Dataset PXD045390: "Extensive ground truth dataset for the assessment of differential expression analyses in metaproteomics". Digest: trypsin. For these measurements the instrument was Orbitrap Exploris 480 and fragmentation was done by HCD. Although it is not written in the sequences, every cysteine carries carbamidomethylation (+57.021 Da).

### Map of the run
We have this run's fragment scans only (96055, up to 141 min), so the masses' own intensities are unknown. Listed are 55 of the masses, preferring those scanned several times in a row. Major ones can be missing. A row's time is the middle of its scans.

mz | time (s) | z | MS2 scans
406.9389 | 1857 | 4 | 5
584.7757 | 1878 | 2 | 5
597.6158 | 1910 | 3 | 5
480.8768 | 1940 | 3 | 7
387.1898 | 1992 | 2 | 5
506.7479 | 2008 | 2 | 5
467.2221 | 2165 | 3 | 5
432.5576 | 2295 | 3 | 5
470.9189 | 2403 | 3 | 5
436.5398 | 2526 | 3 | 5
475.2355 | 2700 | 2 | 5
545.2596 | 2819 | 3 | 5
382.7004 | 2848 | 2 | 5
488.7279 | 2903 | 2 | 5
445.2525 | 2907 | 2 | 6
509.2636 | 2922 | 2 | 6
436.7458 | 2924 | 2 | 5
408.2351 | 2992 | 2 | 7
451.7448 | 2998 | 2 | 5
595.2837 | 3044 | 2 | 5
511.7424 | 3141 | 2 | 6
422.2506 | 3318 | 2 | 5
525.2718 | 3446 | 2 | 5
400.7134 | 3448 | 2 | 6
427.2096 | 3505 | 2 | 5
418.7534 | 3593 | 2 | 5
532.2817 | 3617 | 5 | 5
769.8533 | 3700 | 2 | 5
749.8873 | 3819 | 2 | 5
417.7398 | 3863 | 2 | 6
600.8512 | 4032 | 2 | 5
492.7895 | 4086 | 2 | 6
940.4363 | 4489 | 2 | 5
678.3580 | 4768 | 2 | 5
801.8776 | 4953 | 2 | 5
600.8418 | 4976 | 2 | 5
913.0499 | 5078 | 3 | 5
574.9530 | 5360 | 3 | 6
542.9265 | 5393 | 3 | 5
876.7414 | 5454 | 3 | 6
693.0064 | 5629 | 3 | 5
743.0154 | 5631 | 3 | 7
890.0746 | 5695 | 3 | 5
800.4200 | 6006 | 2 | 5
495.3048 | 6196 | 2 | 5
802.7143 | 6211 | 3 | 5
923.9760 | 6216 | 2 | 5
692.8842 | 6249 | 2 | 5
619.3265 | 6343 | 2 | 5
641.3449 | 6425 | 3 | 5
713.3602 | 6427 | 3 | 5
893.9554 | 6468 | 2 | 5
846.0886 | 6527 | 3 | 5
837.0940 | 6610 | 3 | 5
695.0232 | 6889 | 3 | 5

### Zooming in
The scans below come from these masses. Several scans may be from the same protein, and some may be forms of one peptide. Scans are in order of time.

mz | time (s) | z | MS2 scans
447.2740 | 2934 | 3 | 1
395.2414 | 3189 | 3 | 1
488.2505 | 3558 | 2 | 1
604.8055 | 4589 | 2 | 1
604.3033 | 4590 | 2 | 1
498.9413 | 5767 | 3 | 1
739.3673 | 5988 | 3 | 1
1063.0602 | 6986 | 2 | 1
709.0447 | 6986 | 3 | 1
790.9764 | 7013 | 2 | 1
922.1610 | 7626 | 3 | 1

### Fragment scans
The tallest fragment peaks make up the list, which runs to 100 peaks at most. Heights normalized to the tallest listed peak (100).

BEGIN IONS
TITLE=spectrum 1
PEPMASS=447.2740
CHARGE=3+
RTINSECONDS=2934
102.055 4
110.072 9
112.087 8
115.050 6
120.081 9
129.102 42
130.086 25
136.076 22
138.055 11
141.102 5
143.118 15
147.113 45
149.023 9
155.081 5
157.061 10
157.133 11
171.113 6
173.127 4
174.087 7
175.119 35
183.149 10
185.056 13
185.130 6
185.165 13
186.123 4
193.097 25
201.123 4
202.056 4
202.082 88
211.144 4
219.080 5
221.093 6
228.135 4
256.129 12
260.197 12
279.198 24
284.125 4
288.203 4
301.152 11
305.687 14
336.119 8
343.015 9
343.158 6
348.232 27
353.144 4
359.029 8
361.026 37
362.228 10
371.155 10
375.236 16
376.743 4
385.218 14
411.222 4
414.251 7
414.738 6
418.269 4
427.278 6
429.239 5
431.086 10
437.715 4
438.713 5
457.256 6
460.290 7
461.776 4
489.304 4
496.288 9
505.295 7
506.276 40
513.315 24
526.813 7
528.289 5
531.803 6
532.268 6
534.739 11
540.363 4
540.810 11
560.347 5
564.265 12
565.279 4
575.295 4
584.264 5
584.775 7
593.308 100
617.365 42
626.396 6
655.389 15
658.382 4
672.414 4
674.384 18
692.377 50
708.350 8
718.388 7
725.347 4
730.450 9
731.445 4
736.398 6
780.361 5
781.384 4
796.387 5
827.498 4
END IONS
Potential peptides:
* RLDKPLGAASALK (0.99)
From: NAD(P)-dependent oxidoreductase (pRL90196, Q1M928, Rhizobium johnstonii)
Peak annotations:
112.087: immonium R-NH3
129.102: y1-H2O
130.086: y1-NH3
147.113: y1
201.123: y4-NH3++
260.197: y2
305.687: b5++
362.228: b6++
385.218: b3
414.251: y9++
418.269: y4
461.776: b9++
489.304: y5
496.288: b4-NH3
505.295: b10++
513.315: b4
526.813: y11-H2O++
531.803: b11-H2O++
540.810: b11++
560.347: y6
617.365: y7
730.450: y8
827.498: y9
Further peaks fit a co-eluting peptide: SNVSMSLR [z=2] - y1 175.119, b2 202.082, y2 288.203, b3 301.152, y3 375.236, y4 506.276, y5 593.308, y6 692.377

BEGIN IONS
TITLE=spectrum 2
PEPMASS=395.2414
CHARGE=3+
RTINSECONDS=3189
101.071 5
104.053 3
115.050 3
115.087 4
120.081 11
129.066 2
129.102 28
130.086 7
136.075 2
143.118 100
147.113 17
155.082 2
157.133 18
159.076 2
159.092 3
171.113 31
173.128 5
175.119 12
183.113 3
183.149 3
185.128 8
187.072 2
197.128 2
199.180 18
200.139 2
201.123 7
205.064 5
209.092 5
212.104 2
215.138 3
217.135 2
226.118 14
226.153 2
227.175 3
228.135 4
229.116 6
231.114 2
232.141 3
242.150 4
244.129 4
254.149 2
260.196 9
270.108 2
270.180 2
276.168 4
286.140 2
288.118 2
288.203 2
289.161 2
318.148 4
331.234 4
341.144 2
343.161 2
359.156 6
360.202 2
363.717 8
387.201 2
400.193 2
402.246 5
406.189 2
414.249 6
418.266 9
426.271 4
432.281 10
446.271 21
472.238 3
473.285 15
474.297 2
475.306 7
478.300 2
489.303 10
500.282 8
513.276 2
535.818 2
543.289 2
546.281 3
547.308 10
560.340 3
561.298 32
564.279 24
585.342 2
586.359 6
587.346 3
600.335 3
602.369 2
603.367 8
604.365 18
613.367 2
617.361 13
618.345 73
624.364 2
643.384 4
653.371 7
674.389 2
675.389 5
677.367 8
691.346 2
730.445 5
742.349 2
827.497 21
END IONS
Against scan 1, this peptide measures about 156.10 Da lighter. Shared peaks include scan 1's y2, y4, y5, y6, y7, y8, y9 and y9++. Shifted by that mass: scan 1's b3 to 229.116 (b2 here).
Potential peptides:
* LDKPLGAASALK (0.99)
From: NAD(P)-dependent oxidoreductase (pRL90196, Q1M928, Rhizobium johnstonii)
Peak annotations:
129.102: y1-H2O
130.086: y1-NH3
147.113: y1
201.123: a2
229.116: b2
260.196: y2
331.234: y3
414.249: y9++
418.266: y4
478.300: y10++
489.303: y5
535.818: y11++
560.340: y6
600.335: y7-NH3
617.361: y7
730.445: y8
827.497: y9
Further peaks fit a co-eluting peptide: GGLDGLTR [z=2] - b2 115.050, y1 175.119, b3 228.135, y2 276.168, b4 343.161, y4 446.271, y5 561.298

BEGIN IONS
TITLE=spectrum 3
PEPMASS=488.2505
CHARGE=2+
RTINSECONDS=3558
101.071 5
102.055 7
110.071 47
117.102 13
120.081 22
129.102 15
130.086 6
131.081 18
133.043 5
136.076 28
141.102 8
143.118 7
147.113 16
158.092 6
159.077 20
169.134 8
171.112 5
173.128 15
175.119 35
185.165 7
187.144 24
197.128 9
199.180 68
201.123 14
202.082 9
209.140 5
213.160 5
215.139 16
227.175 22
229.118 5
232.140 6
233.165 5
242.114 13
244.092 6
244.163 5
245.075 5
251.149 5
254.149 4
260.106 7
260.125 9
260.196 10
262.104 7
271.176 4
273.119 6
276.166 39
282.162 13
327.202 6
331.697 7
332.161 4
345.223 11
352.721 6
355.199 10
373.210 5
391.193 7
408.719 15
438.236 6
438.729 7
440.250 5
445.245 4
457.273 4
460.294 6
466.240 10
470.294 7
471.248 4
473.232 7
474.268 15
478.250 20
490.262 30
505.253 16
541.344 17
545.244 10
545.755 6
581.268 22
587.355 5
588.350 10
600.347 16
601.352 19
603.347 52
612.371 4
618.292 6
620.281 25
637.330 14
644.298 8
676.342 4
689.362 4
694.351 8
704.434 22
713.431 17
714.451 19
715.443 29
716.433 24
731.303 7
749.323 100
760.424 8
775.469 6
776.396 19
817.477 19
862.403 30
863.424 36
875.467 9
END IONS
Potential peptides:
* LLEDCGLR (0.99)
From: NAD(P)-dependent oxidoreductase (pRL90196, Q1M928, Rhizobium johnstonii)
Peak annotations:
102.055: immonium E
133.043: immonium C(cam)
158.092: y1-NH3
175.119: y1
199.180: a2
227.175: b2
271.176: y2-NH3
345.223: y3
471.248: b4
505.253: y4
620.281: y5
749.323: y6
862.403: y7
Further peaks fit a co-eluting peptide: SATLIVDTR [z=2] - b2 159.077, b3 260.125, y2 276.166, b4 373.210, y3 391.193, y4 490.262, y5 603.347, y6 716.433, y7 817.477

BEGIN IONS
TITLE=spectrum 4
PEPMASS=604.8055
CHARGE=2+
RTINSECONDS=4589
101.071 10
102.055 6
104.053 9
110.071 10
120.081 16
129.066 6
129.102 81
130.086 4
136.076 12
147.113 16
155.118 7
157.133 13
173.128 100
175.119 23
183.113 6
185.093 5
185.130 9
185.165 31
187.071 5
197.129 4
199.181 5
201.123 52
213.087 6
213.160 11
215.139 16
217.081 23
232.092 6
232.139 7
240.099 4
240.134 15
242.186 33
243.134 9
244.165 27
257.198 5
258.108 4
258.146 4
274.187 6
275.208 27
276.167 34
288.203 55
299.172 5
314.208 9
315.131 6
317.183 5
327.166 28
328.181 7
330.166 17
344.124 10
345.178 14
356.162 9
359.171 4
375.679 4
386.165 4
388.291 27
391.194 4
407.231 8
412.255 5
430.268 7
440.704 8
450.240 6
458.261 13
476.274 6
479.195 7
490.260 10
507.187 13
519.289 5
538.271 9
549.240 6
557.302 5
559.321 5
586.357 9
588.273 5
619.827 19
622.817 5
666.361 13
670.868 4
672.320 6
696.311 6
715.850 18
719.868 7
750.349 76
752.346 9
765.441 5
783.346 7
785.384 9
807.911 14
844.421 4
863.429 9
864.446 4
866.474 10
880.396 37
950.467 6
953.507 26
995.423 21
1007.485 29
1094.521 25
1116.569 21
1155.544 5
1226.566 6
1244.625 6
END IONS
Potential peptides:
* LSGSIPDMYPK via the M+1 peak (0.99)
From: NAD(P)-dependent oxidoreductase (pRL90196, Q1M928, Rhizobium johnstonii)
Peak annotations:
104.053: immonium M
129.102: y1-H2O
130.086: y1-NH3
136.076: immonium Y
147.113: y1
173.128: a2
183.113: b2-H2O
201.123: b2
232.092: internal-SGS
240.134: b3-H2O
244.165: y2
258.146: b3
317.183: a4
327.166: b4-H2O
345.178: b4
375.679: y6++
407.231: y3
430.268: a5
458.261: b5
538.271: y4
750.349: y6
863.429: y7
950.467: y8
1007.485: y9
1094.521: y10

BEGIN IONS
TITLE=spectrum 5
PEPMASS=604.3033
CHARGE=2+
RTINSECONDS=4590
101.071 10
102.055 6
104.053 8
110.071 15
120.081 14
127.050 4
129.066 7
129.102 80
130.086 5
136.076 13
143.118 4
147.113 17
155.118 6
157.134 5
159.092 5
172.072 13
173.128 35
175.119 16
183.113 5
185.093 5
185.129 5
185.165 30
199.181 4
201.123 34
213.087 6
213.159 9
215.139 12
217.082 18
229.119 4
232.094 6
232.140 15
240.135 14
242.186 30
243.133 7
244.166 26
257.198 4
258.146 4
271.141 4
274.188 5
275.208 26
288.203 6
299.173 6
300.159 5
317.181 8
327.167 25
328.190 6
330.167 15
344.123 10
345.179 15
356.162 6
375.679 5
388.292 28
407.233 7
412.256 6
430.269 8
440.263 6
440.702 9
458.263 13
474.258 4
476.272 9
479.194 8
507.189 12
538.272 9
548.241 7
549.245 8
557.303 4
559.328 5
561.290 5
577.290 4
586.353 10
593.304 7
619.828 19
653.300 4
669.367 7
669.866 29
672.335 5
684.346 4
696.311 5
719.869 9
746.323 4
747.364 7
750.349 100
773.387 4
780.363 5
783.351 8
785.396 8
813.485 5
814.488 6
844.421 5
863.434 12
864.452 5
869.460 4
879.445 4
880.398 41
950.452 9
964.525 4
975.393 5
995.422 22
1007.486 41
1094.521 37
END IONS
Potential peptides:
* LSGSIPDMYPK (0.99)
From: NAD(P)-dependent oxidoreductase (pRL90196, Q1M928, Rhizobium johnstonii)
Peak annotations:
104.053: immonium M
129.102: y1-H2O
130.086: y1-NH3
136.076: immonium Y
147.113: y1
173.128: a2
183.113: b2-H2O
201.123: b2
232.094: internal-SGS
240.135: b3-H2O
244.166: y2
258.146: b3
317.181: a4
327.167: b4-H2O
345.179: b4
375.679: y6++
407.233: y3
430.269: a5
458.263: b5
507.189: internal-PDMY
538.272: y4
653.300: y5
750.349: y6
863.434: y7
950.452: y8
1007.486: y9
1094.521: y10
Further peaks fit a co-eluting peptide: VIDPSFMQDR [z=2] - y1 175.119, b2 213.159, b3 328.190, y4 549.245, y5 696.311, y6 783.351, y7 880.398, y8 995.422

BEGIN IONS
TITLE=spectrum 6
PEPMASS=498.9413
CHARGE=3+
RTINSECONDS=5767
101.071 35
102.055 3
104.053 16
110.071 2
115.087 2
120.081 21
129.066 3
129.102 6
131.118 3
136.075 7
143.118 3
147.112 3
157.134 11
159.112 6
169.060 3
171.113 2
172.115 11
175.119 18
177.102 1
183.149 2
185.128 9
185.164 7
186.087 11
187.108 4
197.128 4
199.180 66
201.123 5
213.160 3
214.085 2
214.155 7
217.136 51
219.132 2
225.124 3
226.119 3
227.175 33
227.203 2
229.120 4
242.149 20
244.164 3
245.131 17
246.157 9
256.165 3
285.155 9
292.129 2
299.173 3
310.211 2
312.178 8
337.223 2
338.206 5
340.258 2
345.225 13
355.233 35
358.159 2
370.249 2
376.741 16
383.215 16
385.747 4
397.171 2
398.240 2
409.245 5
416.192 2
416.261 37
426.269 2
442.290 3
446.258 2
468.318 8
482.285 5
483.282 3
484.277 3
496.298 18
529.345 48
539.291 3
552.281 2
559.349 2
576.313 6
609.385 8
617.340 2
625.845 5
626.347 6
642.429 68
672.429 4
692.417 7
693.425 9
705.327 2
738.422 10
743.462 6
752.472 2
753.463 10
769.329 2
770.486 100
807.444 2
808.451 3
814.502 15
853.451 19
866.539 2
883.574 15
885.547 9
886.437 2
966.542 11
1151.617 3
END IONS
Potential peptides:
* MLVGQLDEIIAHR (0.99)
From: NAD(P)-dependent oxidoreductase (pRL90196, Q1M928, Rhizobium johnstonii)
Peak annotations:
101.071: immonium Q
102.055: immonium E
104.053: immonium M
110.071: immonium H
175.119: y1
217.136: a2
245.131: b2
285.155: internal-VGQ
299.173: internal-GQL
312.178: y2
358.159: internal-LDE
383.215: y3
398.240: internal-LVGQ
496.298: y4
539.291: y9-NH3++
576.313: y10++
609.385: y5
617.340: y11-NH3++
625.845: y11++
626.347: y11++ M+1
738.422: y6
853.451: y7
886.437: b8
966.542: y8
1151.617: y10
Further peaks fit a co-eluting peptide: ILQLLAVAR [z=2] - b2 227.175, y2 246.157, y3 345.225, b3 355.233, y4 416.261, b4 468.318, y5 529.345, y6 642.429, y7 770.486, y8 883.574

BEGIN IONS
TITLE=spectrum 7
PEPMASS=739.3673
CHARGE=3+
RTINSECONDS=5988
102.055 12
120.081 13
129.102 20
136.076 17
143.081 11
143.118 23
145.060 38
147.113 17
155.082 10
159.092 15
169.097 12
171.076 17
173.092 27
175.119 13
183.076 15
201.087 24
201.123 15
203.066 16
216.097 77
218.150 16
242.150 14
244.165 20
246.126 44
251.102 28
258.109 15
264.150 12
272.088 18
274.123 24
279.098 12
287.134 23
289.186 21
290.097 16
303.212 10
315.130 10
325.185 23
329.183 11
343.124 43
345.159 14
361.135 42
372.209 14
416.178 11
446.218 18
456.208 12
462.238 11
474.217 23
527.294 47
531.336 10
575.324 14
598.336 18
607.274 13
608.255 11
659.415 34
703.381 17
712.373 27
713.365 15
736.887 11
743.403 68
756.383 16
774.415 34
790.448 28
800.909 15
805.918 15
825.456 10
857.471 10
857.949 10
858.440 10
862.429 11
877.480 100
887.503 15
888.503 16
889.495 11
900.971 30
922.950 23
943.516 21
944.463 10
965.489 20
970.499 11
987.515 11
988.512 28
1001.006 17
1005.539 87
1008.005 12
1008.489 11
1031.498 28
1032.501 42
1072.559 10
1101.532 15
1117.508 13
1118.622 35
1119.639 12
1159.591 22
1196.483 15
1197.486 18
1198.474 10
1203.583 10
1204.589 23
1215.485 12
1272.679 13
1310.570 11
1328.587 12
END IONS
Potential peptides:
* SGAAESLQAELSESLPDIDRK (0.90)
From: NAD(P)-dependent oxidoreductase (pRL90196, Q1M928, Rhizobium johnstonii)
Peak annotations:
102.055: immonium E
129.102: y1-H2O
145.060: b2
147.113: y1
216.097: b3
287.134: b4
303.212: y2
329.183: internal-SLQ
372.209: y6++
416.178: b5
736.887: y13++
743.403: y6
800.909: y14++
900.971: y16++
943.516: y8
965.489: y17++
1001.006: y18++
1072.559: y9
1159.591: y10
1272.679: y11
Further peaks fit a co-eluting peptide: SDSALQSMGSLLAAK [z=2] - b2 203.066, y2 218.150, y3 289.186, b3 290.097, b4 361.135, b5 474.217, y8 790.448, y9 877.480, y10 1005.539, y11 1118.622

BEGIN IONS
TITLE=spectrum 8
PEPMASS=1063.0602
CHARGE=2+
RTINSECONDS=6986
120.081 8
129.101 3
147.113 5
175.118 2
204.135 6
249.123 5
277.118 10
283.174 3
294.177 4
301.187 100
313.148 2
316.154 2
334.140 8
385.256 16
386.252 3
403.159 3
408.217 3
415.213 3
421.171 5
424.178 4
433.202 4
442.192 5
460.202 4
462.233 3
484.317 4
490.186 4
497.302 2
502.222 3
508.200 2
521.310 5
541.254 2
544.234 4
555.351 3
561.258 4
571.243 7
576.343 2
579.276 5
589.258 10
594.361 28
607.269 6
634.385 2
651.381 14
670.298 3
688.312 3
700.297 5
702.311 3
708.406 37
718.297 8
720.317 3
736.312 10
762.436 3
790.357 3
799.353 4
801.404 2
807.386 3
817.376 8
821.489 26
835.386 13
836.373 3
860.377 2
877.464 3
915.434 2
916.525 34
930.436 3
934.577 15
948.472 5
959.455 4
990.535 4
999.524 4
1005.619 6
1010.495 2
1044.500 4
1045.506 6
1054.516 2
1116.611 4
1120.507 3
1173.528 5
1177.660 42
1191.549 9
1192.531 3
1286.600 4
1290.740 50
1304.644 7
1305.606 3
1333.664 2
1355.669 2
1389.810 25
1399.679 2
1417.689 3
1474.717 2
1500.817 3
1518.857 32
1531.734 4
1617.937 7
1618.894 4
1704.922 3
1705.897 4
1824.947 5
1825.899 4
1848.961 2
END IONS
Potential peptides:
* FEGSSVEVLDGAIIGGPPVPGK (0.99)
From: NAD(P)-dependent oxidoreductase (pRL90196, Q1M928, Rhizobium johnstonii)
Peak annotations:
120.081: immonium F
129.101: y1-H2O
147.113: y1
204.135: y2
249.123: a2
277.118: b2
283.174: y3-H2O
301.187: y3
334.140: b3
403.159: b4-H2O
421.171: b4
490.186: b5-H2O
497.302: y5
508.200: b5
579.276: a6
589.258: b6-H2O
594.361: y6
607.269: b6
651.381: y7
708.406: y8
718.297: b7-H2O
736.312: b7
807.386: a8
817.376: b8-H2O
821.489: y9
835.386: b8
934.577: y10
948.472: b9
1005.619: y11
1120.507: b11
1173.528: b12-H2O
1177.660: y13
1191.549: b12
1290.740: y14
1304.644: b13
1389.810: y15
1474.717: b15
1500.817: y16-H2O
1518.857: y16
1531.734: b16
1617.937: y17
1704.922: y18
1824.947: b19

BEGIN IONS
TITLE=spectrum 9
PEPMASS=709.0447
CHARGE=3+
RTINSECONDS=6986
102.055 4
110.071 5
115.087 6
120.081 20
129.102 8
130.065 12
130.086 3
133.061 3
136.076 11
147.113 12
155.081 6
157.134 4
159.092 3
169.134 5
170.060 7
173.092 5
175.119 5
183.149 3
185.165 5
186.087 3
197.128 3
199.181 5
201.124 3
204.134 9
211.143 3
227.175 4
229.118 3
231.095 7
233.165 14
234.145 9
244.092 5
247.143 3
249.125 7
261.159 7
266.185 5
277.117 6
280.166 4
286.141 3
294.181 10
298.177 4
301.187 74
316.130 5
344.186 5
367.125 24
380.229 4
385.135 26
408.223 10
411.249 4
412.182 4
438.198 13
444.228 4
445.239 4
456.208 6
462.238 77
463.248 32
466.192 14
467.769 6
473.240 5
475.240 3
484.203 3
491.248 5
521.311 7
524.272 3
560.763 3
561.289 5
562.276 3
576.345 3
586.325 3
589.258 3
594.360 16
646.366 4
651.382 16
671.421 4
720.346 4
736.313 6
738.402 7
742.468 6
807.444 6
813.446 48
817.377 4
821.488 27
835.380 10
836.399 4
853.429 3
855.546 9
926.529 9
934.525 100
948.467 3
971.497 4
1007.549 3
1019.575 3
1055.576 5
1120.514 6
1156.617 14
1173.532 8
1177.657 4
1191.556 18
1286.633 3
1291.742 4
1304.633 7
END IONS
Potential peptides:
* FESSGVEVLDGAIIGGPPVPGK (0.75)
* FEGSSVEVLDGAIIGGPPVPGK (0.15)
The evidence is split between these peptides.
Peak annotations, assuming the first:
102.055: immonium E
120.081: immonium F
129.102: y1-H2O
130.086: y1-NH3
147.113: y1
204.134: y2
244.092: internal-DGA
249.125: a2
277.117: b2
286.141: internal-GVE
294.181: internal-PPV
301.187: y3
411.249: y9++
589.258: b6-H2O
594.360: y6
651.382: y7
736.313: b7
817.377: b8-H2O
821.488: y9
835.380: b8
948.467: b9
1120.514: b11
1173.532: b12-H2O
1177.657: y13
1191.556: b12
1286.633: b13-H2O
1304.633: b13

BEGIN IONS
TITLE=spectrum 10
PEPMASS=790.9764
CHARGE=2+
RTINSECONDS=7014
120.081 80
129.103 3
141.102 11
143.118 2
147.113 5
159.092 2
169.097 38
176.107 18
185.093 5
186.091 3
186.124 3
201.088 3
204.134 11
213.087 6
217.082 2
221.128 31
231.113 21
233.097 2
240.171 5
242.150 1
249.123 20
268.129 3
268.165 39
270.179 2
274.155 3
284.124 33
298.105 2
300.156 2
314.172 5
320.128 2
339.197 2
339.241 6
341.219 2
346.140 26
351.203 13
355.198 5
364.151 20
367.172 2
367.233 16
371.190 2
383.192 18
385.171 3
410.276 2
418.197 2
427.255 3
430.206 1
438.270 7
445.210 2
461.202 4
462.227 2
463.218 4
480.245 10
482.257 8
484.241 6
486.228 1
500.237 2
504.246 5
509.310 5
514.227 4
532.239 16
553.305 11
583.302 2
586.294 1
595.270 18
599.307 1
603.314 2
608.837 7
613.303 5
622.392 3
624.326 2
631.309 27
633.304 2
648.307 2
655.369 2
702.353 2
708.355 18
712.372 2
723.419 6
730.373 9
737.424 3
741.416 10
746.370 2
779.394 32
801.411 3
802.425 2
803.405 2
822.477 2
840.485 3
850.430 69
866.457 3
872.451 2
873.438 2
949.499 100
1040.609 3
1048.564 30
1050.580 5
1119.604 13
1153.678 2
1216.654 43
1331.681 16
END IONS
Potential peptides: no peptide assigned

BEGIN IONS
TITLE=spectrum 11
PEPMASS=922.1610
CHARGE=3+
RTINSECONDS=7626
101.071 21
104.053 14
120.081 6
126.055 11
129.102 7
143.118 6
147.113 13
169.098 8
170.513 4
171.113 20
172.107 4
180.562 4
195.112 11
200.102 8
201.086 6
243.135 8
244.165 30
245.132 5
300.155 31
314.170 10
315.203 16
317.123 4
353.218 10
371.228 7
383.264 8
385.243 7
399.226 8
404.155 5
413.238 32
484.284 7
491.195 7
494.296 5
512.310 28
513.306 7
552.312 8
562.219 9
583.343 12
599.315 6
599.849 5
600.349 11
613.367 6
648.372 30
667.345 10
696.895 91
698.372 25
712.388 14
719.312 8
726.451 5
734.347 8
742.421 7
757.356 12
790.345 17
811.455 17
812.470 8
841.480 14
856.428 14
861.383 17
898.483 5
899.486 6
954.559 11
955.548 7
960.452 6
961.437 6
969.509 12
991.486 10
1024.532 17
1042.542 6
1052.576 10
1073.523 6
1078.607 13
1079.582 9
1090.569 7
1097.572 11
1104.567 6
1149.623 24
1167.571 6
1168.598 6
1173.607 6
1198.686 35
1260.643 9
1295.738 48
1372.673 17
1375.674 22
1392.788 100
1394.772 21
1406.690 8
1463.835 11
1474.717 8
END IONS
Potential peptides:
* VAELVADISSGMQAPPPFIDLNAIAPK (0.99)
From: NAD(P)-dependent oxidoreductase (pRL90196, Q1M928, Rhizobium johnstonii)
Peak annotations:
101.071: immonium Q
104.053: immonium M
120.081: immonium F
129.102: y1-H2O
143.118: a2
147.113: y1
169.098: internal-AP
171.113: b2
172.107: internal-QA-CO
195.112: internal-PP
200.102: internal-QA
201.086: internal-AE
243.135: internal-EL
244.165: y2
300.155: b3
314.170: internal-AEL
315.203: y3
353.218: internal-AIAP
385.243: a4
399.226: internal-LVAD
413.238: b4
494.296: b5-H2O
512.310: b5
583.343: b6
599.849: y11++
613.367: y6
648.372: y12++
667.345: internal-PPPFID
696.895: y13++
698.372: b7
726.451: y7
811.455: b8
841.480: y8
898.483: b9
954.559: y9
1024.532: b11-H2O
1042.542: b11
1198.686: y11
1295.738: y12
1372.673: b14
1392.788: y13
1463.835: y14

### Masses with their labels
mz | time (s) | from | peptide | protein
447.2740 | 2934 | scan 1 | RLDKPLGAASALK | NAD(P)-dependent oxidoreductase (Q1M928)
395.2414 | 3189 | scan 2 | LDKPLGAASALK | NAD(P)-dependent oxidoreductase (Q1M928)
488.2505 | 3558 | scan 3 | LLEDCGLR | NAD(P)-dependent oxidoreductase (Q1M928)
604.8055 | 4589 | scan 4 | LSGSIPDMYPK via the M+1 peak | NAD(P)-dependent oxidoreductase (Q1M928)
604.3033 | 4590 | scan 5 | LSGSIPDMYPK | NAD(P)-dependent oxidoreductase (Q1M928)
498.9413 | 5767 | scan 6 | MLVGQLDEIIAHR | NAD(P)-dependent oxidoreductase (Q1M928)
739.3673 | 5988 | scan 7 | SGAAESLQAELSESLPDIDRK | NAD(P)-dependent oxidoreductase (Q1M928)
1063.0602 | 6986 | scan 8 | FEGSSVEVLDGAIIGGPPVPGK | NAD(P)-dependent oxidoreductase (Q1M928)
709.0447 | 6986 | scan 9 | FESSGVEVLDGAIIGGPPVPGK (uncertain) | -
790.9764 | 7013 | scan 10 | unknown | -
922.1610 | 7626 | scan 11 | VAELVADISSGMQAPPPFIDLNAIAPK | NAD(P)-dependent oxidoreductase (Q1M928)

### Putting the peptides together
- Scans 1, 2, 3, 4, 5, 6, 7, 8 and 11: 8 peptides of NAD(P)-dependent oxidoreductase (pRL90196, Q1M928, Rhizobium johnstonii). These scans cover residues 90-116, 125-146, 163-170, 173-185, 209-240 and 284-296 of its 300 residues.